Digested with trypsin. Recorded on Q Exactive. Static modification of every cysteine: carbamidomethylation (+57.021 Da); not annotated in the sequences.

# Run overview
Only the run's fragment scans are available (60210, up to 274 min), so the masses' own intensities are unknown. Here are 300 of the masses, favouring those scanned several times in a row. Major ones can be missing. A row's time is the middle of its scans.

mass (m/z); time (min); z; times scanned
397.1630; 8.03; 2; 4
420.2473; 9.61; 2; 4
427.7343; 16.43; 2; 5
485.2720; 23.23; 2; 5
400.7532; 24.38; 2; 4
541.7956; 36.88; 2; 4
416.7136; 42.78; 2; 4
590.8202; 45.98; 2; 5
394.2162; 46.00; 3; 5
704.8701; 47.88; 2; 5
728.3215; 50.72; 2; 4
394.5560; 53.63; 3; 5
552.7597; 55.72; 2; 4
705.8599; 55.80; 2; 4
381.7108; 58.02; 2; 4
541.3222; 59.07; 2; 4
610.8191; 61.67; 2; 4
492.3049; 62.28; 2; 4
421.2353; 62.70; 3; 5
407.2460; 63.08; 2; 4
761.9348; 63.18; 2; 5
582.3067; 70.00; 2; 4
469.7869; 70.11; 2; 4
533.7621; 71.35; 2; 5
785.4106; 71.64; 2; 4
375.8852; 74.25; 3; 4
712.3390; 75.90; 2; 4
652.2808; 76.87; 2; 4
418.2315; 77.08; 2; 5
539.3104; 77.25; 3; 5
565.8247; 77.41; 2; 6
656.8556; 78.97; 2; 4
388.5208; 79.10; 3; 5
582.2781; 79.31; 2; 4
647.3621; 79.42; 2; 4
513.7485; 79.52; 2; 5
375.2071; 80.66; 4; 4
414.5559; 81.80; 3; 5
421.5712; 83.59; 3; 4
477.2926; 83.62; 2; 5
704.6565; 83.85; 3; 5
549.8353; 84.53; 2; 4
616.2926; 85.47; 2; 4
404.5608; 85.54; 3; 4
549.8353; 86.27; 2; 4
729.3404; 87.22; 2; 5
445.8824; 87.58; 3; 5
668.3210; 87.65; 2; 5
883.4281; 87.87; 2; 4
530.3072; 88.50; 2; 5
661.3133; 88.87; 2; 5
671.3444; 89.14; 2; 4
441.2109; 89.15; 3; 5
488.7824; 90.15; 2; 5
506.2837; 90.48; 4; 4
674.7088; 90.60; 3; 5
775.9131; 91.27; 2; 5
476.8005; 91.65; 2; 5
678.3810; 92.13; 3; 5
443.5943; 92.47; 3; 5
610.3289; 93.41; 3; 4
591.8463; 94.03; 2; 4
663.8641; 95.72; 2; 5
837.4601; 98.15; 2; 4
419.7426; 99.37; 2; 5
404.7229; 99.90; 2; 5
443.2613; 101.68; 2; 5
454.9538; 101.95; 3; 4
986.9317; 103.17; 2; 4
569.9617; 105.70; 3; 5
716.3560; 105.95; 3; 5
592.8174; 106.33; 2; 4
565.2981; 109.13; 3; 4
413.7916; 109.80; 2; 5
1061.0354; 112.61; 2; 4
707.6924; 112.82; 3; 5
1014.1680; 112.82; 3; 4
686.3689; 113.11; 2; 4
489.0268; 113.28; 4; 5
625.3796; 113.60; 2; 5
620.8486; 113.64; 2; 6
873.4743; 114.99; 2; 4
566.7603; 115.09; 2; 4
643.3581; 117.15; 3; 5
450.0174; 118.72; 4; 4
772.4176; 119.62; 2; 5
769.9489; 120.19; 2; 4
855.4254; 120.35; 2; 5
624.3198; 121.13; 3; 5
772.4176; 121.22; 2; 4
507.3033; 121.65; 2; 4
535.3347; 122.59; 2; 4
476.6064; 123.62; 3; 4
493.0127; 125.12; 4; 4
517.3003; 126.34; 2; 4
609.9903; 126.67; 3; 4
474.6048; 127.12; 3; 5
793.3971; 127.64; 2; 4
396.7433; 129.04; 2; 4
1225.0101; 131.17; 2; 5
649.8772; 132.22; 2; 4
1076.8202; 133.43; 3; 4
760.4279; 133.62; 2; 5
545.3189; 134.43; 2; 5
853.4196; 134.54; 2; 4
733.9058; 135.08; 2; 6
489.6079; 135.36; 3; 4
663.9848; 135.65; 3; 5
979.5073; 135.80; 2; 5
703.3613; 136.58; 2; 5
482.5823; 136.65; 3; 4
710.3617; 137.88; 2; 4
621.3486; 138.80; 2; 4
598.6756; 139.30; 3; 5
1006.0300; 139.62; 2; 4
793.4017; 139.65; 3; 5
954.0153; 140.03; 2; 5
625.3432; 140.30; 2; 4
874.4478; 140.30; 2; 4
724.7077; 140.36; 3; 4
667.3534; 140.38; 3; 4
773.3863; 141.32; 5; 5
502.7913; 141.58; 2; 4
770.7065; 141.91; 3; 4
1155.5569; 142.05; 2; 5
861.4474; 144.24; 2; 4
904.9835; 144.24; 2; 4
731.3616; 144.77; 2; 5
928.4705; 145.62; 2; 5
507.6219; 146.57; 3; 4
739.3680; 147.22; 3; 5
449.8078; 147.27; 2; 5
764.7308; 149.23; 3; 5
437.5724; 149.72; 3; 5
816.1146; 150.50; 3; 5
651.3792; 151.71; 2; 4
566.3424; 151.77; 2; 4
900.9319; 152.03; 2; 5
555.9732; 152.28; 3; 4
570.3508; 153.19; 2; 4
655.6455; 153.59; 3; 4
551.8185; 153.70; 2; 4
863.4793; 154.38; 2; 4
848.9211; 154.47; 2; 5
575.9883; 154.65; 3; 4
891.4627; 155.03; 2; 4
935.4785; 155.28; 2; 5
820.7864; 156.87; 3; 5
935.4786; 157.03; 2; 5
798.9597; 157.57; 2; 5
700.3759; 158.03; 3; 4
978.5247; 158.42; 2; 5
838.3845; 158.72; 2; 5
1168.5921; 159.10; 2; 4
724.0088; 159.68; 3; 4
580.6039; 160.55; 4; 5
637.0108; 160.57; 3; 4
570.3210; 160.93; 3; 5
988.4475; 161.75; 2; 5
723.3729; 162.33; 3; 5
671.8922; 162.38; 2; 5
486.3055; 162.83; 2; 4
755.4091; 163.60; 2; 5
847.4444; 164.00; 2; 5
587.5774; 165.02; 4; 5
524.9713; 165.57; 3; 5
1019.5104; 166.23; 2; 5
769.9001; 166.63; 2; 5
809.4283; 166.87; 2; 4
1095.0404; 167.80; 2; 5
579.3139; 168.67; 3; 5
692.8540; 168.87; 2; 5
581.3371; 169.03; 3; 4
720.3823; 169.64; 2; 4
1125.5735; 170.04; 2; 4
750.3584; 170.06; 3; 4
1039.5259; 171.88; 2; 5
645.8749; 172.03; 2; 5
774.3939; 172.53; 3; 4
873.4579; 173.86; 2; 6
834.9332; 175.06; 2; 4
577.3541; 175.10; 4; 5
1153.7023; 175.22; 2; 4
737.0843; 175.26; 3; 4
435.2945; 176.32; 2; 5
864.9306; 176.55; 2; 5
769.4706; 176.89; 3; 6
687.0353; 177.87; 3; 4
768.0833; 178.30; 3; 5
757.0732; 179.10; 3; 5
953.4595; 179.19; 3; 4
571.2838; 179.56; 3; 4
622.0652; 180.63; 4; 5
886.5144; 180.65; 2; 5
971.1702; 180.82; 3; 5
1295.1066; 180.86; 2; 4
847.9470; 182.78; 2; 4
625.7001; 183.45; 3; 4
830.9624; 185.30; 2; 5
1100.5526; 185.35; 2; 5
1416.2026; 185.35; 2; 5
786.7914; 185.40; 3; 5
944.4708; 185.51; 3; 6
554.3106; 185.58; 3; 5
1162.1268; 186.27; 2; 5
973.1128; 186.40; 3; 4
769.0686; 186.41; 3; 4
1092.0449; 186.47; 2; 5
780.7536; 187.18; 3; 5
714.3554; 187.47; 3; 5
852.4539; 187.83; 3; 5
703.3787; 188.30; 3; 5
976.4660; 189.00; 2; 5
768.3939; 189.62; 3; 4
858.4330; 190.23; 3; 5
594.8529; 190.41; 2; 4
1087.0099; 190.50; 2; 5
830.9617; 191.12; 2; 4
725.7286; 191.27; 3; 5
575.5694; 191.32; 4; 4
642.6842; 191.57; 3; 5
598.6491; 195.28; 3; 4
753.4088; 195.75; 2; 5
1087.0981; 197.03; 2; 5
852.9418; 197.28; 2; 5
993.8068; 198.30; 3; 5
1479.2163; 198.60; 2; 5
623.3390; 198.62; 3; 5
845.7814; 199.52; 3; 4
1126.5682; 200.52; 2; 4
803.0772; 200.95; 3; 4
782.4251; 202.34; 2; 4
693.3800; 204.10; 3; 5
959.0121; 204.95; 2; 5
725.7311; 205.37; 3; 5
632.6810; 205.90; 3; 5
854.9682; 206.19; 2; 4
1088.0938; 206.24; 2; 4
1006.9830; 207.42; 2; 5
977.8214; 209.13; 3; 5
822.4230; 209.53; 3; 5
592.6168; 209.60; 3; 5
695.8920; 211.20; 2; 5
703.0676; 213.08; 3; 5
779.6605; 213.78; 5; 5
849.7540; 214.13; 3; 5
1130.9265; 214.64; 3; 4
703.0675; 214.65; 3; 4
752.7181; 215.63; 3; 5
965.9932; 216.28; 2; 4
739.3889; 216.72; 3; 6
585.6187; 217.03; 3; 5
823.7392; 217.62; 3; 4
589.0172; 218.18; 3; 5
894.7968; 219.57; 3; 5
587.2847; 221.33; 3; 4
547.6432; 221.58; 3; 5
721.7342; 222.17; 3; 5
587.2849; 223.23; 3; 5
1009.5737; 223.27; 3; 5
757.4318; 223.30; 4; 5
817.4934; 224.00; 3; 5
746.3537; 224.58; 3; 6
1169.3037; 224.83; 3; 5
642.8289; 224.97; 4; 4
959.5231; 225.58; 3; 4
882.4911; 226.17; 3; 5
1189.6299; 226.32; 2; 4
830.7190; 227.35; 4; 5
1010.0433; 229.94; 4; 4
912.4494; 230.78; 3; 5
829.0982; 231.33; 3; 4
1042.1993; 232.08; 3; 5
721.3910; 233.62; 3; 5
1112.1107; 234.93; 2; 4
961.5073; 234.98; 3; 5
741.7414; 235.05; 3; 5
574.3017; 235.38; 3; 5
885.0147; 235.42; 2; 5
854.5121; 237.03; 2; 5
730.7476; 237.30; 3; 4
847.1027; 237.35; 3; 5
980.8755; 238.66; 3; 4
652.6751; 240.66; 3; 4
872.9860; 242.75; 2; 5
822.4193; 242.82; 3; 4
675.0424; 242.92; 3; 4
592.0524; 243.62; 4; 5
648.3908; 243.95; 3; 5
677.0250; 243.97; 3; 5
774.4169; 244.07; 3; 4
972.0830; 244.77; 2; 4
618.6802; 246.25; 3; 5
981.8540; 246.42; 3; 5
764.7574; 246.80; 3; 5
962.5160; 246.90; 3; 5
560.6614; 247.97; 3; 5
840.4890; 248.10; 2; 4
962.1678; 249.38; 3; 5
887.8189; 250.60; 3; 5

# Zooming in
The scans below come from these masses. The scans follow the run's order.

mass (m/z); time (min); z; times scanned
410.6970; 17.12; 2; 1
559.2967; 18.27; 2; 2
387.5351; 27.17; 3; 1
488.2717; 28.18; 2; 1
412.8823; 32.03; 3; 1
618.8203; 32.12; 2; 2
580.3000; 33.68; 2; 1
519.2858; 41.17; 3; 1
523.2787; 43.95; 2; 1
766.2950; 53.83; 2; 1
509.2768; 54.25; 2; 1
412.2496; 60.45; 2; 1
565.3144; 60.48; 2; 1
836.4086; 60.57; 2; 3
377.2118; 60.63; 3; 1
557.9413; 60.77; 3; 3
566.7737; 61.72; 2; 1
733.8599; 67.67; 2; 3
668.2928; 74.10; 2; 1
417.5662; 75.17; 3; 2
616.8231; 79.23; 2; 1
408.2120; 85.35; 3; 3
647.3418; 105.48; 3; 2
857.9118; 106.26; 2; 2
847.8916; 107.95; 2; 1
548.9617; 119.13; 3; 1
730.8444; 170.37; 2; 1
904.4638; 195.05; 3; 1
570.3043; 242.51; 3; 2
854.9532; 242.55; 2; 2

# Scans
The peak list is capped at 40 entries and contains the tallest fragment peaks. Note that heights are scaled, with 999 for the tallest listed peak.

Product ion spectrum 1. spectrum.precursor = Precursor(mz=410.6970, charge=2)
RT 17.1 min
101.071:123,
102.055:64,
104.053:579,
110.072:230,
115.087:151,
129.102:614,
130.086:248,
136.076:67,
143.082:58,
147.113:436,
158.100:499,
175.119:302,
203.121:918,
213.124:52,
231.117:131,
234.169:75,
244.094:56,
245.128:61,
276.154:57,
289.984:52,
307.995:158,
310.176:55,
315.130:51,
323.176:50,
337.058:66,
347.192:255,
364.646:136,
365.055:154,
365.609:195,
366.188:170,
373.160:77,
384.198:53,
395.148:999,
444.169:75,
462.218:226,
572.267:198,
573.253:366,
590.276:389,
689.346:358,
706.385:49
Call: MVQDAEK
Confidence: 99%
Ions assigned: immonium Q 101.07 | immonium E 102.06 | immonium M 104.05 | y1-H2O 129.10 | y1-NH3 130.09 | y1 147.11 | a2 203.12 | b2 231.12 | int QD 244.09 | y2 276.15 | int QDA 315.13 | y3 347.19 | int QDAE 444.17 | y4 462.22 | y5-H2O 572.27 | y5-NH3 573.25 | y5 590.28 | y6 689.35

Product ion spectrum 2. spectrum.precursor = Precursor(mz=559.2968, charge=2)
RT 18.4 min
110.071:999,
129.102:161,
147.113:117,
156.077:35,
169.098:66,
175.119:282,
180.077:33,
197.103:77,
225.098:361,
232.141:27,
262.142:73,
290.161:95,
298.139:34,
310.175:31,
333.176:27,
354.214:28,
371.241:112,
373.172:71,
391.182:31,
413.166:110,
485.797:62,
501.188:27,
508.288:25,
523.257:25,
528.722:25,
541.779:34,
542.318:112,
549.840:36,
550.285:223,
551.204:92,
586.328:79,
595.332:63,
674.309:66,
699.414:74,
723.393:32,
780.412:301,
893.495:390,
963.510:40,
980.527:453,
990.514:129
Call: HSLGQSHPVR
Confidence: 70%
Lower-ranked matches: HSIGQSHPVR 25%
Mass alone cannot separate the I and L versions.
Ions assigned (best match): immonium H 110.07 | y1 175.12 | a2 197.10 | b2 225.10 | y3-NH3 354.21 | y3 371.24 | y5 595.33 | y6 723.39 | y7 780.41 | y8 893.50 | y9-NH3 963.51 | y9 980.53

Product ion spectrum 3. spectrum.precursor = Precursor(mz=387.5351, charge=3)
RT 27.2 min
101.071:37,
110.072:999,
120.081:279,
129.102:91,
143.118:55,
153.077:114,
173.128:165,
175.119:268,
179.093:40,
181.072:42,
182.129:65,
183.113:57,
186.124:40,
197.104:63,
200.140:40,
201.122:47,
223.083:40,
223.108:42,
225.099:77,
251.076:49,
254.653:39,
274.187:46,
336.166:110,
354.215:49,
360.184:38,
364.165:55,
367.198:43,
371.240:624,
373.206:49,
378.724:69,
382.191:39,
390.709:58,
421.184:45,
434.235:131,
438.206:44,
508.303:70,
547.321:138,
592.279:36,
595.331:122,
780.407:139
Call: (+43.01)-HSLGQSHPVR
Confidence: 45%
Lower-ranked matches: (+43.01)-HSIGQSHPVR 45%
Mass alone cannot separate the I and L versions.
Ions assigned (best match): immonium Q 101.07 | immonium H 110.07 | a1 153.08 | int SL-CO 173.13 | y1 175.12 | b1 181.07 | int SL-H2O 183.11 | y3^2 186.12 | int SH-CO 197.10 | int SL 201.12 | int SH 225.10 | y4^2 254.65 | y2 274.19 | y3-NH3 354.22 | y3 371.24 | y7^2 390.71 | b4 438.21 | y4 508.30 | y5 595.33 | y7 780.41

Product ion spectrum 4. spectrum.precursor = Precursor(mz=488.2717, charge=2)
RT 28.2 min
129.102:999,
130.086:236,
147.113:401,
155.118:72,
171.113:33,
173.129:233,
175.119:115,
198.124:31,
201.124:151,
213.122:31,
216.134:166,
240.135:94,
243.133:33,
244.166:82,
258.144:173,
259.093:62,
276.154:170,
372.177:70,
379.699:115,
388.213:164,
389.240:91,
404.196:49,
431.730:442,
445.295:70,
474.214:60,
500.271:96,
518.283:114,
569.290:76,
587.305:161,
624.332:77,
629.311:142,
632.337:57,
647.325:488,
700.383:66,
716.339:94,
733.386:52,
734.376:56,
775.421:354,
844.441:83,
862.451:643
Call: none found

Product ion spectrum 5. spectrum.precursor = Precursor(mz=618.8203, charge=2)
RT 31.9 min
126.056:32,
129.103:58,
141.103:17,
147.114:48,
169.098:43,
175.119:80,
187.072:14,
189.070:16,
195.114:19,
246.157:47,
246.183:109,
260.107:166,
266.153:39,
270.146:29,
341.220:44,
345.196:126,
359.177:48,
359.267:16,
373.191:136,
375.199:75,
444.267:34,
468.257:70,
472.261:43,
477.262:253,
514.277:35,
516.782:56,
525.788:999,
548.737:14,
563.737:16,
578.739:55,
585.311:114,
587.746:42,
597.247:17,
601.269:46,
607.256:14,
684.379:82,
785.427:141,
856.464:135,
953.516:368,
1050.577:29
Call: ADPPATVATHTR
Confidence: 99%
Ions assigned: int PA-CO 141.10 | int PA 169.10 | y1 175.12 | b2 187.07 | int PP 195.11 | int PAT 270.15 | y9-H2O^2 468.26 | y9^2 477.26 | y4 514.28 | y10-H2O^2 516.78 | y10^2 525.79 | y5 585.31 | y6 684.38 | y7 785.43 | y8 856.46 | y9 953.52 | y10 1050.58

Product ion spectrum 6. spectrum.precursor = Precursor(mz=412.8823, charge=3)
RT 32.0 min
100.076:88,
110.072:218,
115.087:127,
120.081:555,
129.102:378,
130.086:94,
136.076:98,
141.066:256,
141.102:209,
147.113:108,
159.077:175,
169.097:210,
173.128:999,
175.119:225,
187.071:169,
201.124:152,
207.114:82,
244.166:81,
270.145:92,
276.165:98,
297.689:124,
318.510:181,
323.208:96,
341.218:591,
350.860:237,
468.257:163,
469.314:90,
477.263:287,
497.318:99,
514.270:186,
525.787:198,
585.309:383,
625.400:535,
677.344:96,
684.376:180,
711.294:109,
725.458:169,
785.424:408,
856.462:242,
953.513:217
Same neutral mass as scan 5, in a different charge state and at about the same time. The peaks in common include that scan's y4, y5, y6, y7, y8, y9, y9^2 and y10^2.
Call: ADPPATVATHTR
Confidence: 99%
Ions assigned: immonium H 110.07 | a2 159.08 | y1 175.12 | b2 187.07 | y3^2 207.11 | int PAT 270.15 | y2 276.17 | y9^3 318.51 | y10^3 350.86 | y9-H2O^2 468.26 | y9^2 477.26 | y4 514.27 | y10^2 525.79 | y5 585.31 | y6 684.38 | y7 785.42 | y8 856.46 | y9 953.51

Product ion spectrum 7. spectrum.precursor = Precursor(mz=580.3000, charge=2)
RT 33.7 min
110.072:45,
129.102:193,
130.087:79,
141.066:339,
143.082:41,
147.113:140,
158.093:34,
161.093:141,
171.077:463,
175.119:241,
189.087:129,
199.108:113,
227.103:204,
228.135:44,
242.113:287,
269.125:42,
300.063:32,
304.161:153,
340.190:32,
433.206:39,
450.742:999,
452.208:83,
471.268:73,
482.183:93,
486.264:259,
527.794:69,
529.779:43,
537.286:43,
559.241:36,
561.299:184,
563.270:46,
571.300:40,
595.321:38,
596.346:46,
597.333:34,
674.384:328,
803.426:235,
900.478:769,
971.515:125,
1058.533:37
Call: TSAPELKEER
Confidence: 99%
Ions assigned: y1-NH3 158.09 | a2 161.09 | b2-H2O 171.08 | y1 175.12 | b2 189.09 | int PE-CO 199.11 | int PE 227.10 | b3-H2O 242.11 | y2 304.16 | y3 433.21 | y7^2 450.74 | y8^2 486.26 | y9^2 529.78 | y4 561.30 | p-H2O^2 571.30 | y5 674.38 | y6 803.43 | y7 900.48 | y8 971.52

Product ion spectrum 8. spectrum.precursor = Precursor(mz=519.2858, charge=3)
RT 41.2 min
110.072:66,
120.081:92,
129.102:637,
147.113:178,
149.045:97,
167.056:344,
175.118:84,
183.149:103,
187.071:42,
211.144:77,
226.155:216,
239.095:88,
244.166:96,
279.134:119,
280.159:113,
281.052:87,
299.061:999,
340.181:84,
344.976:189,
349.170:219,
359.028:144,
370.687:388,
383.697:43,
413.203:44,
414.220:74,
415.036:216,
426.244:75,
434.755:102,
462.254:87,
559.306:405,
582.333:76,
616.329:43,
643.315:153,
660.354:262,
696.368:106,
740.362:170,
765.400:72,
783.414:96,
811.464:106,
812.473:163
Call: none found

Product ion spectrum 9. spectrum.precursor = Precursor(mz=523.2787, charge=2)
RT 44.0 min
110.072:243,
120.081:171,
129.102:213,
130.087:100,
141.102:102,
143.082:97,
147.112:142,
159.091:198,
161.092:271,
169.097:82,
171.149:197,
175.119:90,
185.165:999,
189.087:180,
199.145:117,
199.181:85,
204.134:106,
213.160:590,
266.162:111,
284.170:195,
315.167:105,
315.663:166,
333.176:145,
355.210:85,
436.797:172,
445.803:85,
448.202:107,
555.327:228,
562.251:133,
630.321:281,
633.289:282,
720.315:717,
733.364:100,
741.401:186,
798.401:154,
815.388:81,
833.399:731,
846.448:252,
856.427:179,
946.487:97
Call: VLLSANDEGK
Confidence: 99%
Ions assigned: y1-H2O 129.10 | y1-NH3 130.09 | y1 147.11 | a2 185.17 | y2 204.13 | b2 213.16 | y3-H2O 315.17 | y3 333.18 | y4 448.20 | y5 562.25 | y6 633.29 | y7 720.32 | y8-H2O 815.39 | y8 833.40 | y9 946.49

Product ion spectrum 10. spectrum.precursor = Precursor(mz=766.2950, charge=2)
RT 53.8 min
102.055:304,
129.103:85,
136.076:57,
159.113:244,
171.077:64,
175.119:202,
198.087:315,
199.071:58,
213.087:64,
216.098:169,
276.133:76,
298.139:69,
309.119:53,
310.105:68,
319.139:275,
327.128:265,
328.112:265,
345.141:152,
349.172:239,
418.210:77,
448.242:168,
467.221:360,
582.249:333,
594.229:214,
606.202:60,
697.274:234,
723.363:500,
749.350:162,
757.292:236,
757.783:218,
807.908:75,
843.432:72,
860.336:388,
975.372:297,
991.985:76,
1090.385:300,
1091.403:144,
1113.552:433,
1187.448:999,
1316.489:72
Call: QSEPDDYDN(+0.98)YER
Confidence: 99%
Ions assigned: immonium E 102.06 | immonium Y 136.08 | y1 175.12 | b2-H2O 198.09 | b2-NH3 199.07 | int PD 213.09 | b2 216.10 | b3-H2O 327.13 | b3-NH3 328.11 | b3 345.14 | y3 467.22 | y4 582.25 | y9^2 594.23 | int PDDYD 606.20 | y5 697.27 | p-H2O^2 757.29 | p-NH3^2 757.78 | y6 860.34 | y7 975.37 | y8 1090.39 | y9 1187.45 | y10 1316.49

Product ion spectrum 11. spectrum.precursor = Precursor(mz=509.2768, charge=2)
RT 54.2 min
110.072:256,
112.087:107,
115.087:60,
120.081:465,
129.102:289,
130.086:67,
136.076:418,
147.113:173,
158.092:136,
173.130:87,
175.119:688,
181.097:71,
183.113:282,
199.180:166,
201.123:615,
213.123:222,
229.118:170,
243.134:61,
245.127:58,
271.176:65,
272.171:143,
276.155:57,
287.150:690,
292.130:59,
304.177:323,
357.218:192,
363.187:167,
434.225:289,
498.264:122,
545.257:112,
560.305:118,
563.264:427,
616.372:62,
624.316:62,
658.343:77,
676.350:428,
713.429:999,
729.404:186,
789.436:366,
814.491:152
Call: EVLLEASEK
Confidence: 99%
Ions assigned: y1-H2O 129.10 | y1-NH3 130.09 | y1 147.11 | a2 201.12 | b2 229.12 | y2 276.16 | y3 363.19 | y4 434.23 | y5-H2O 545.26 | y5 563.26 | y6-H2O 658.34 | y6 676.35 | y7 789.44

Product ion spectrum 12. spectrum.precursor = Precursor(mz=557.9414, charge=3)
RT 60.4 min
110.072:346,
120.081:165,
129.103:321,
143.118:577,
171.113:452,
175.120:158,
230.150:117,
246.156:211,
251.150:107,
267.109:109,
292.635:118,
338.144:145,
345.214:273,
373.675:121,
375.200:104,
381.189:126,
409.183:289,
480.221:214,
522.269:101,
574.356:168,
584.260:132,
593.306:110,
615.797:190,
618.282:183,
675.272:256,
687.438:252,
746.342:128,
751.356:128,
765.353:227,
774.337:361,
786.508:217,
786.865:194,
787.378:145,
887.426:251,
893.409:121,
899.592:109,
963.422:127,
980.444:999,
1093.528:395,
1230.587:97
Call: VAAAEHISQFNEEAR
Confidence: 99%
Ions assigned: immonium H 110.07 | immonium F 120.08 | a2 143.12 | b2 171.11 | y1 175.12 | y2 246.16 | int HI 251.15 | int EH 267.11 | int AEH 338.14 | y3 375.20 | int AAEH 409.18 | y10^2 615.80 | y5 618.28 | y13^2 751.36 | y6 765.35 | y7 893.41 | y8-NH3 963.42 | y8 980.44 | y9 1093.53 | y10 1230.59

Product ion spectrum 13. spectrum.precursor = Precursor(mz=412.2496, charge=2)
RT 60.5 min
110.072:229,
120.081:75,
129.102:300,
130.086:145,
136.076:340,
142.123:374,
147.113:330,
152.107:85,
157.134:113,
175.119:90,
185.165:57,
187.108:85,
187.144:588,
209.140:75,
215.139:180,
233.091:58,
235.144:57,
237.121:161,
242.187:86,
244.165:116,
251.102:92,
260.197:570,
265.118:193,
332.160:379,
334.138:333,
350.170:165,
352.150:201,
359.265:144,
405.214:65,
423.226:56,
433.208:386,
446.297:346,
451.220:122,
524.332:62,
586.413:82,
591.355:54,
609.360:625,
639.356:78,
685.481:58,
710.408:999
Call: ITYSVIK
Confidence: 99%
Ions assigned: y1-H2O 129.10 | y1-NH3 130.09 | immonium Y 136.08 | y1 147.11 | int SV 187.11 | a2 187.14 | b2 215.14 | int YS-H2O 233.09 | int TY-CO 237.12 | y2-H2O 242.19 | int YS 251.10 | y2 260.20 | int TY 265.12 | int YSV-H2O 332.16 | int TYS-H2O 334.14 | int YSV 350.17 | int TYS 352.15 | y3 359.27 | y4 446.30 | int TYSV 451.22 | y5-H2O 591.36 | y5 609.36 | y6 710.41

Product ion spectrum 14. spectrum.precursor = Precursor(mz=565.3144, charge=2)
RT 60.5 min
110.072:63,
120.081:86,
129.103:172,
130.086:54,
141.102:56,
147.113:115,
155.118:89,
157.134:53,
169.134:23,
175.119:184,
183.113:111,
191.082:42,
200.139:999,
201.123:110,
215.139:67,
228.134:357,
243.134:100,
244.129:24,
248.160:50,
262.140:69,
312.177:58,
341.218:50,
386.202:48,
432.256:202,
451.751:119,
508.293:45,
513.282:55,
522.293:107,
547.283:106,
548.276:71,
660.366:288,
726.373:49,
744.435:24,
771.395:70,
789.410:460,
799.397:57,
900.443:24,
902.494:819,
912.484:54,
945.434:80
Call: NILEIDKER
Confidence: 99%
Ions assigned: y1 175.12 | a2 200.14 | int LE-CO 215.14 | b2 228.13 | int LE 243.13 | int DK 244.13 | b3 341.22 | y6-H2O^2 386.20 | y3 432.26 | y7^2 451.75 | y8^2 508.29 | y4 547.28 | y5 660.37 | y6-H2O 771.40 | y6 789.41 | y7 902.49

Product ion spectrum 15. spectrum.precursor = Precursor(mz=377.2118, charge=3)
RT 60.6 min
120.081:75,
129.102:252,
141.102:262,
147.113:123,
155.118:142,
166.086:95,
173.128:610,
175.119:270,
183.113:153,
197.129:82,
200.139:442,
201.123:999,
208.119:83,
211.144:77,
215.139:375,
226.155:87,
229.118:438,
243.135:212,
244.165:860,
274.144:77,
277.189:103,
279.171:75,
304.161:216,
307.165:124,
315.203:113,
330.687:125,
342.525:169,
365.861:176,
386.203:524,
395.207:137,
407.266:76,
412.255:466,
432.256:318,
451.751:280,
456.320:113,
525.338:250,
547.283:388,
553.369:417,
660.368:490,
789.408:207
The same neutral mass as scan 14, in a different charge state and at about the same time. Shared peaks include that scan's y1, y3, y4, y5, y6 and y7^2.
Call: NILEIDKER
Confidence: 99%
Ions assigned: y1 175.12 | a2 200.14 | y3-NH3^2 208.12 | y4^2 274.14 | y2 304.16 | y5^2 330.69 | y6-H2O^2 386.20 | y6^2 395.21 | y3 432.26 | y7^2 451.75 | y4 547.28 | y5 660.37 | y6 789.41

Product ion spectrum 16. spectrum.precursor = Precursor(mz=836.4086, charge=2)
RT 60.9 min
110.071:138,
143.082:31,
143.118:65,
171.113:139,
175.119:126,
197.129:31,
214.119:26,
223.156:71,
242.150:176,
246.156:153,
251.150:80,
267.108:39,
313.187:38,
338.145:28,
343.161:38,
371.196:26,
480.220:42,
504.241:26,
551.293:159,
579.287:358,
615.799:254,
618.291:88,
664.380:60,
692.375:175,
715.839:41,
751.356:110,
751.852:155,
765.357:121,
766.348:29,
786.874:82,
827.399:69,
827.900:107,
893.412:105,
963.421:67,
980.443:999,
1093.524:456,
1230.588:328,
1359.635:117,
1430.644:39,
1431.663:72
The same neutral mass as scan 12, in a different charge state. The peaks in common include scan 12's y5, y6, y7, y8, y9, y10, y10^2 and y13^2.
Call: VAAAEHISQFNEEAR
Confidence: 99%
Ions assigned: immonium H 110.07 | int AA 143.08 | a2 143.12 | b2 171.11 | y1 175.12 | int AAA 214.12 | int HI-CO 223.16 | b3 242.15 | y2 246.16 | int HI 251.15 | int EH 267.11 | b4 313.19 | int AEH 338.15 | int AAAE 343.16 | y4 504.24 | a6 551.29 | b6 579.29 | y10^2 615.80 | y5 618.29 | a7 664.38 | b7 692.38 | y12^2 715.84 | y13^2 751.36 | y13^2 isotope 751.85 | y6 765.36 | y14^2 786.87 | p-H2O^2 827.40 | p-NH3^2 827.90 | y7 893.41 | y8-NH3 963.42 | y8 980.44 | y9 1093.52 | y10 1230.59 | y11 1359.64

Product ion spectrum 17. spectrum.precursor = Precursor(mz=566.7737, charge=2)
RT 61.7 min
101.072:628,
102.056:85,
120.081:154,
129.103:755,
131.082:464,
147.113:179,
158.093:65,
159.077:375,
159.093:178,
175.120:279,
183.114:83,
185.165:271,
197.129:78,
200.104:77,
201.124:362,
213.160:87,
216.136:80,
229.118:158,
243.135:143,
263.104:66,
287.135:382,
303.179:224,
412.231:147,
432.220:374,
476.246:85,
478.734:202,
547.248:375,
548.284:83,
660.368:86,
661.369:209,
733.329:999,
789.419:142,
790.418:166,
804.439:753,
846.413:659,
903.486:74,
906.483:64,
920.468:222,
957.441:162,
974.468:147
Call: SAQLWDEQR
Confidence: 99%
Ions assigned: immonium Q 101.07 | immonium E 102.06 | a2 131.08 | y1-NH3 158.09 | b2 159.08 | immonium W 159.09 | y1 175.12 | int AQ 200.10 | b3 287.14 | y2 303.18 | y3 432.22 | y7-H2O^2 478.73 | y4 547.25 | y5 733.33 | y6 846.41 | y7-NH3 957.44 | y7 974.47

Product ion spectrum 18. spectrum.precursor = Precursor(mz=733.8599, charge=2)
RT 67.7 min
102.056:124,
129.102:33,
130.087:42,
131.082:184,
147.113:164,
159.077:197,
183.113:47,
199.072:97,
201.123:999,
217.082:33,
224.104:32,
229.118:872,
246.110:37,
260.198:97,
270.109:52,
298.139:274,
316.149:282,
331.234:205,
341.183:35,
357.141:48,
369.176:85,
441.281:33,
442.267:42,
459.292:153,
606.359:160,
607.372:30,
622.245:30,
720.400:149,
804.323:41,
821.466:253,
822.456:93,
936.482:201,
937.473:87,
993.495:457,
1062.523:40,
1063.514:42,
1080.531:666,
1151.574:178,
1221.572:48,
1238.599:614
Call: VESASGDTNFQALK
Confidence: 99%
Ions assigned: immonium E 102.06 | y1-H2O 129.10 | y1-NH3 130.09 | int SA-CO 131.08 | y1 147.11 | int SA 159.08 | int ES-H2O 199.07 | a2 201.12 | int ES 217.08 | b2 229.12 | int SAS 246.11 | y2 260.20 | b3-H2O 298.14 | b3 316.15 | y3 331.23 | b4-H2O 369.18 | y4-H2O 441.28 | y4-NH3 442.27 | y4 459.29 | y5 606.36 | y6 720.40 | y8 936.48 | y9 993.50 | y10-H2O 1062.52 | y10-NH3 1063.51 | y10 1080.53 | y11 1151.57 | y12-NH3 1221.57 | y12 1238.60

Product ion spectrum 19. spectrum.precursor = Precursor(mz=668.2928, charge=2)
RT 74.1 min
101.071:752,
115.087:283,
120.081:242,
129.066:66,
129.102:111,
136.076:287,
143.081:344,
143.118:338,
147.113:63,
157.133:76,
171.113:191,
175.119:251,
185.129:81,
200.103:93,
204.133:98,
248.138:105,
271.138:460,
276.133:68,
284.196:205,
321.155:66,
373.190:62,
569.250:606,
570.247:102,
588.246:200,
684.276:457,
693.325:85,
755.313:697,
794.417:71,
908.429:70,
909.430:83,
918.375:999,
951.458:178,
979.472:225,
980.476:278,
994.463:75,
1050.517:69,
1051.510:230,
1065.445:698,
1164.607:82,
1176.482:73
Call: AAQFYADACYR
Confidence: 99%
Ions assigned: immonium Q 101.07 | a2 115.09 | immonium F 120.08 | immonium Y 136.08 | b2 143.08 | y1 175.12 | int AQ 200.10 | int QF-CO 248.14 | b3 271.14 | int QF 276.13 | y2-NH3 321.16 | y4 569.25 | y9-H2O^2 588.25 | y5 684.28 | y6 755.31 | y7 918.38 | y8 1065.45 | y9-NH3 1176.48

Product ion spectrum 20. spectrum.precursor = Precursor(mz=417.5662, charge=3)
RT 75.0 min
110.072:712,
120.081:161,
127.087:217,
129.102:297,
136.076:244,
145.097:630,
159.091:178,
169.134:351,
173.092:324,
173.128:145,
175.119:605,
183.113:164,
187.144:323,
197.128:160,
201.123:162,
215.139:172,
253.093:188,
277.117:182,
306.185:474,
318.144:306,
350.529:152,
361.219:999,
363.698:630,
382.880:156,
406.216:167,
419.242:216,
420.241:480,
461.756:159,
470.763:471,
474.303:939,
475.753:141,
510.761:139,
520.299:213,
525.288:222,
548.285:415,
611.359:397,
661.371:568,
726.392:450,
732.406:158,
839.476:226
Call: NPVTLDHLSVR
Confidence: 99%
Ions assigned: immonium H 110.07 | int PV-CO 169.13 | int VT-CO 173.13 | y1 175.12 | int VT-H2O 183.11 | int TL-CO 187.14 | int PV 197.13 | int VT 201.12 | int TL 215.14 | int DH 253.09 | y5^2 306.19 | y3 361.22 | y6^2 363.70 | y7^2 420.24 | y8-H2O^2 461.76 | y8^2 470.76 | y4 474.30 | y9^2 520.30 | y5 611.36 | y6 726.39 | y7 839.48

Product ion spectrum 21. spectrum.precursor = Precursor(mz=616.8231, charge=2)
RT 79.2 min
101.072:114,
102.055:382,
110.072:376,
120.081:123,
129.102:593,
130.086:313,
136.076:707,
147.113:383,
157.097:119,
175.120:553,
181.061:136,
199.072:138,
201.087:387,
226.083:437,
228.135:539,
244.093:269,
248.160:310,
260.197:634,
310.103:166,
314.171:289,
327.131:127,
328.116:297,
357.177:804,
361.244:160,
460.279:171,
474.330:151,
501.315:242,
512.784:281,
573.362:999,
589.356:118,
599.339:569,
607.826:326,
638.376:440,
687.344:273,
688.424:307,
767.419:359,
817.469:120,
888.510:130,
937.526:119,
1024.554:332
Call: QESAEVDILTK
Confidence: 99%
Ions assigned: a1 101.07 | immonium E 102.06 | y1-H2O 129.10 | y1-NH3 130.09 | y1 147.11 | y2 248.16 | b3-H2O 327.13 | b3-NH3 328.12 | y3 361.24 | y4 474.33 | y5 589.36 | y6 688.42 | y7 817.47 | y8 888.51
Further peaks fit a co-eluting peptide: ENTEGEYSGLEHQVVR (3+, m/z 616.29): y1 175.12 | b2 244.09 | y4 501.32 | y5 638.38 | y6 767.42 | y8 937.53 | y9 1024.55

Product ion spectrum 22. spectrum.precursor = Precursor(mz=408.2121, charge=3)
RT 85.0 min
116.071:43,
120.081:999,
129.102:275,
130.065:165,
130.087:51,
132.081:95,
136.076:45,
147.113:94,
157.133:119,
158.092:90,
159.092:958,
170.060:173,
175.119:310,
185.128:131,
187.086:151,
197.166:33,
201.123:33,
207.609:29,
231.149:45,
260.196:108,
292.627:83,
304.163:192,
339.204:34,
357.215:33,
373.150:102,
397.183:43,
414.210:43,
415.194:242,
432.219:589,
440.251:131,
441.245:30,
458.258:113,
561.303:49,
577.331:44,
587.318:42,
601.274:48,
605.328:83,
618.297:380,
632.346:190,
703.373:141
Call: not identified

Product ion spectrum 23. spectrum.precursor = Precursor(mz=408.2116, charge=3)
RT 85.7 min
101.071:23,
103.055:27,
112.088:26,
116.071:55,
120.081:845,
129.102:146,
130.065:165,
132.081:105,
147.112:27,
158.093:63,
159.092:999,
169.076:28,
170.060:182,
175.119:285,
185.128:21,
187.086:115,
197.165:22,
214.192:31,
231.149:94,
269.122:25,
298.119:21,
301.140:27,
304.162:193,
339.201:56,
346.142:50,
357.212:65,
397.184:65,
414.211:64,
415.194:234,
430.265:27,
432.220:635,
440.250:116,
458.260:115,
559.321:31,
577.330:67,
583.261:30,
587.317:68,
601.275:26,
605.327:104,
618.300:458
Call: no confident match

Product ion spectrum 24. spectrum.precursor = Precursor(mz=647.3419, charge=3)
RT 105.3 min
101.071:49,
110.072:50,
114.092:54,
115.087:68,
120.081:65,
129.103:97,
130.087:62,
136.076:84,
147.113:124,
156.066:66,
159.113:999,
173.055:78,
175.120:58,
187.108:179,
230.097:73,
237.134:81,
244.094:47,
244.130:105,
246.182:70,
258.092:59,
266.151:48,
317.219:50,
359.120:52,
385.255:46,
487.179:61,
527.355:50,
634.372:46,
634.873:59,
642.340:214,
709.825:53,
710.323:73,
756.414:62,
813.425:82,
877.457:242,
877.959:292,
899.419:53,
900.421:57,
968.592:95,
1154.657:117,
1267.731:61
Call: SVGADNEIADGDRLPLAVK
Confidence: 99%
Ions assigned: y1-H2O 129.10 | y1-NH3 130.09 | y1 147.11 | y3^2 159.11 | int DG 173.06 | b2 187.11 | int NE 244.09 | b3 244.13 | y2 246.18 | y3 317.22 | int DNE 359.12 | y5 527.36 | y12^2 634.37 | y12^2 isotope 634.87 | y15^2 813.43 | y17^2 877.46 | y17^2 isotope 877.96 | y9 968.59 | y11 1154.66 | y12 1267.73

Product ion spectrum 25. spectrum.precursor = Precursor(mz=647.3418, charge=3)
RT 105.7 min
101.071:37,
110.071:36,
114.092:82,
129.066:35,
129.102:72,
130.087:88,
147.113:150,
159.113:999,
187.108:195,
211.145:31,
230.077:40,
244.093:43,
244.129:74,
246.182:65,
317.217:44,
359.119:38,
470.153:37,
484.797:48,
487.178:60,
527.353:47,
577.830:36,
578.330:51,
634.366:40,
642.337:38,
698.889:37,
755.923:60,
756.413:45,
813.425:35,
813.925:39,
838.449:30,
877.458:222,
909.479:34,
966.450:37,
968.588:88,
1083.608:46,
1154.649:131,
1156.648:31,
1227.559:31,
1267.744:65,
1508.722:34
Same precursor as scan 24 and at about the same time. The peaks in common include that scan's y3^2, y5, y9, y11, y12, y12^2, y15^2 and y17^2.
Call: SVGADNEIADGDRLPLAVK
Confidence: 99%
Ions assigned: int GA-CO 101.07 | int GA 129.07 | y1-H2O 129.10 | y1-NH3 130.09 | y1 147.11 | y3^2 159.11 | b2 187.11 | int LP 211.15 | int DN 230.08 | int NE 244.09 | b3 244.13 | y2 246.18 | y3 317.22 | int DNE 359.12 | y9^2 484.80 | y5 527.35 | y11^2 577.83 | y11^2 isotope 578.33 | y12^2 634.37 | y13^2 698.89 | y14^2 755.92 | y15^2 813.43 | y15^2 isotope 813.93 | y17^2 877.46 | y9 968.59 | y10 1083.61 | y11 1154.65 | y12 1267.74

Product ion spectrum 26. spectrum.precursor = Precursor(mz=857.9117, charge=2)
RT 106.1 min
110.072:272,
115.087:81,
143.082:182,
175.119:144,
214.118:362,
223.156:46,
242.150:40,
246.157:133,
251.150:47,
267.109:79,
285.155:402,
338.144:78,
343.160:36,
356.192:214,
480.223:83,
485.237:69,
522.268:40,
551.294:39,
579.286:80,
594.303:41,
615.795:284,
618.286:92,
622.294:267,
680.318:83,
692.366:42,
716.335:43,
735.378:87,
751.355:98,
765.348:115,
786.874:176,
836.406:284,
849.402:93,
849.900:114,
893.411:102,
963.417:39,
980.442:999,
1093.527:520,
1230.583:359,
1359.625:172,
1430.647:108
Against scan 16, this peptide measures about 43.01 Da heavier. The peaks in common include that scan's y7, y8, y9, y10, y10^2, y11, y13^2 and y14^2. Shifted by that mass: scan 16's b2 to 214.12, b3 to 285.16, b4 to 356.19, b6 to 622.29, b7 to 735.38.
Call: (+43.01)-VAAAEHISQFNEEAR
Confidence: 90%
Ions assigned: immonium H 110.07 | a1 115.09 | b1 143.08 | y1 175.12 | b2 214.12 | int HI-CO 223.16 | y2 246.16 | int HI 251.15 | int EH 267.11 | b3 285.16 | int AEH 338.14 | int AAAE 343.16 | b4 356.19 | b5 485.24 | a6 594.30 | y10^2 615.80 | y5 618.29 | b6 622.29 | y11^2 680.32 | b7 735.38 | y13^2 751.36 | y6 765.35 | y14^2 786.87 | p-NH3^2 849.40 | p-NH3^2 isotope 849.90 | y7 893.41 | y8-NH3 963.42 | y8 980.44 | y9 1093.53 | y10 1230.58 | y11 1359.63

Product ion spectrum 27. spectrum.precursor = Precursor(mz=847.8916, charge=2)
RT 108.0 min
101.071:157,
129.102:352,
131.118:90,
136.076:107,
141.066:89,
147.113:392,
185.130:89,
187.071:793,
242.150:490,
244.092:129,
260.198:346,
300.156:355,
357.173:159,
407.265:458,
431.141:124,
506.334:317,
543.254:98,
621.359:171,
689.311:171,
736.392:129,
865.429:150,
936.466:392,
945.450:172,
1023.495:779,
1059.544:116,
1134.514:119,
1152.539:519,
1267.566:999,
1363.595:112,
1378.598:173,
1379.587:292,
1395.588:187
Call: GELQDESAEDDVFLK
Confidence: 50%
Lower-ranked matches: GEIQDESAEDDVFLK 50%
Mass alone cannot separate the I and L versions.
Ions assigned (best match): immonium Q 101.07 | y1-H2O 129.10 | y1 147.11 | b2 187.07 | int LQ 242.15 | int QD 244.09 | y2 260.20 | b3 300.16 | y3 407.27 | int AEDD 431.14 | y4 506.33 | y5 621.36 | y12-H2O^2 689.31 | y6 736.39 | y7 865.43 | y8 936.47 | y9 1023.50 | y10 1152.54 | y11 1267.57 | y12-NH3 1378.60

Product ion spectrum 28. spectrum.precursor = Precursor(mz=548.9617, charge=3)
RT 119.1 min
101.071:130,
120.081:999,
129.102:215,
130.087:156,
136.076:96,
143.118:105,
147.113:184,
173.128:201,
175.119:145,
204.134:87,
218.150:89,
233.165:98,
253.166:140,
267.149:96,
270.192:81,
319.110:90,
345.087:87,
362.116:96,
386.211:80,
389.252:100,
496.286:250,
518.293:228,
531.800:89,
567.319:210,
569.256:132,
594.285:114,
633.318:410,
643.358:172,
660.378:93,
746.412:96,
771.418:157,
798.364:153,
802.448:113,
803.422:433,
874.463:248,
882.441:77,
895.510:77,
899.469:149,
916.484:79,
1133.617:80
Call: LRPEFQAGLDELTR
Confidence: 99%
Ions assigned: immonium Q 101.07 | immonium F 120.08 | y1 175.12 | b2-NH3 253.17 | b2 270.19 | b6^2 386.21 | y3 389.25 | b4 496.29 | y4 518.29 | y5 633.32 | b5 643.36 | y6 746.41 | b6 771.42 | y7 803.42 | y8 874.46 | b8-NH3 882.44 | b8 899.47

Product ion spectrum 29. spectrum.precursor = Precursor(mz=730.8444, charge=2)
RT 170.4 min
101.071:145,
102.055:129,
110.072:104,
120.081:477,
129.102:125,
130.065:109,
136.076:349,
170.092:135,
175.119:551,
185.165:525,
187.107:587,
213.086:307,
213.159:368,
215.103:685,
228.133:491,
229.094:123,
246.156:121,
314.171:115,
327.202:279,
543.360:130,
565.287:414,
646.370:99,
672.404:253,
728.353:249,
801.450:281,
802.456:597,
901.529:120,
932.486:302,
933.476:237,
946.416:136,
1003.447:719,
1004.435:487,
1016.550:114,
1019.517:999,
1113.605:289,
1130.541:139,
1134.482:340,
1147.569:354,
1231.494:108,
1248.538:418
Call: VLNMGSMYGFWR
Confidence: 99%
Ions assigned: immonium F 120.08 | immonium Y 136.08 | y1 175.12 | a2 185.17 | b2 213.16 | b3 327.20 | y4 565.29 | y5 728.35 | y7 946.42 | y8 1003.45 | y9 1134.48 | y10-NH3 1231.49 | y10 1248.54

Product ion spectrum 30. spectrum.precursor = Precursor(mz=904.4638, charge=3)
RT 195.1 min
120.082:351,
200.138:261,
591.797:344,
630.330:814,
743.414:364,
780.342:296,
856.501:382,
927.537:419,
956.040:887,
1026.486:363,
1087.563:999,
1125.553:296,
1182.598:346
Call: QRLEEPASDVGLESLCALINNNLR
Confidence: 90%
Ions assigned: b11^2 591.80 | y5 630.33 | y6 743.41 | y7 856.50 | y8 927.54 | b9 1026.49 | y9 1087.56 | b10 1125.55

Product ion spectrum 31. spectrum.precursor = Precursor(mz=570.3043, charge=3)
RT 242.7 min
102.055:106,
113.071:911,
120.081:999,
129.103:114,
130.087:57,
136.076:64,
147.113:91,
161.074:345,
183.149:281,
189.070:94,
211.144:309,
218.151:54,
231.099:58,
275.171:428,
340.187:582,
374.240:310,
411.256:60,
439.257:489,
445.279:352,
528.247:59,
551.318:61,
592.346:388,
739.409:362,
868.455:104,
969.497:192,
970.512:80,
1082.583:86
Call: GMPLEVITEFFAVGAK
Confidence: 99%
Ions assigned: immonium E 102.06 | immonium F 120.08 | y1-H2O 129.10 | y1-NH3 130.09 | y1 147.11 | a2 161.07 | int PL-CO 183.15 | b2 189.07 | int PL 211.14 | y2 218.15 | int TE 231.10 | y3 275.17 | int PLE 340.19 | y4 374.24 | int PLEV 439.26 | y5 445.28 | b5 528.25 | y6 592.35 | y7 739.41 | y8 868.46 | y9 969.50 | y10 1082.58

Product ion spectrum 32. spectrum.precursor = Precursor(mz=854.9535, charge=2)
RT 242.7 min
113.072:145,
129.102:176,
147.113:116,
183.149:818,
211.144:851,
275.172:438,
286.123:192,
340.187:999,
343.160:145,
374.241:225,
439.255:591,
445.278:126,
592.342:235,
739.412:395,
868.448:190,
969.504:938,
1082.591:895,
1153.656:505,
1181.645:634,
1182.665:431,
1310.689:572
The same neutral mass as scan 31, in a different charge state and at about the same time. Shared peaks include that scan's y3, y4, y5, y6, y7, y8, y9 and y10.
Call: GMPLEVITEFFAVGAK
Confidence: 99%
Ions assigned: y1-H2O 129.10 | y1 147.11 | int PL-CO 183.15 | int PL 211.14 | y3 275.17 | b3 286.12 | int PLE 340.19 | y4 374.24 | int PLEV 439.26 | y5 445.28 | y6 592.34 | y7 739.41 | y8 868.45 | y9 969.50 | y10 1082.59 | y11 1181.65 | y12 1310.69

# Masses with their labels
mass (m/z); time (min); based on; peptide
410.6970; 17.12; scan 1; MVQDAEK
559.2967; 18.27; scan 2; HSLGQSHPVR (I or L uncertain)
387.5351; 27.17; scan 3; (+43.01)-HSLGQSHPVR (I or L uncertain)
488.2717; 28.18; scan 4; no label
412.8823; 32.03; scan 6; ADPPATVATHTR
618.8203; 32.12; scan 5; ADPPATVATHTR
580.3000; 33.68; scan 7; TSAPELKEER
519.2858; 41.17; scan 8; no label
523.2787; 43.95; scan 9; VLLSANDEGK
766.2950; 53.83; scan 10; QSEPDDYDN(+0.98)YER
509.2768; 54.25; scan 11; EVLLEASEK
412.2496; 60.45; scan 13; ITYSVIK
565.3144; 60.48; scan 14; NILEIDKER
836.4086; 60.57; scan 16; VAAAEHISQFNEEAR
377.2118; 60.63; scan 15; NILEIDKER
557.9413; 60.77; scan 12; VAAAEHISQFNEEAR
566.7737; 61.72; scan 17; SAQLWDEQR
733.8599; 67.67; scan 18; VESASGDTNFQALK
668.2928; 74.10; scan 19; AAQFYADACYR
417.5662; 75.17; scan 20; NPVTLDHLSVR
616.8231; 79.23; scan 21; QESAEVDILTK
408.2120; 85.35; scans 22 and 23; no label
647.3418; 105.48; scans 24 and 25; SVGADNEIADGDRLPLAVK
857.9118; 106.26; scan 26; (+43.01)-VAAAEHISQFNEEAR
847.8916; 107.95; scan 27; GELQDESAEDDVFLK (I or L uncertain)
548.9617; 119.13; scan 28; LRPEFQAGLDELTR
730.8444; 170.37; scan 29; VLNMGSMYGFWR
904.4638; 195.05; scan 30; QRLEEPASDVGLESLCALINNNLR
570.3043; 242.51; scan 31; GMPLEVITEFFAVGAK
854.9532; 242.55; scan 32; GMPLEVITEFFAVGAK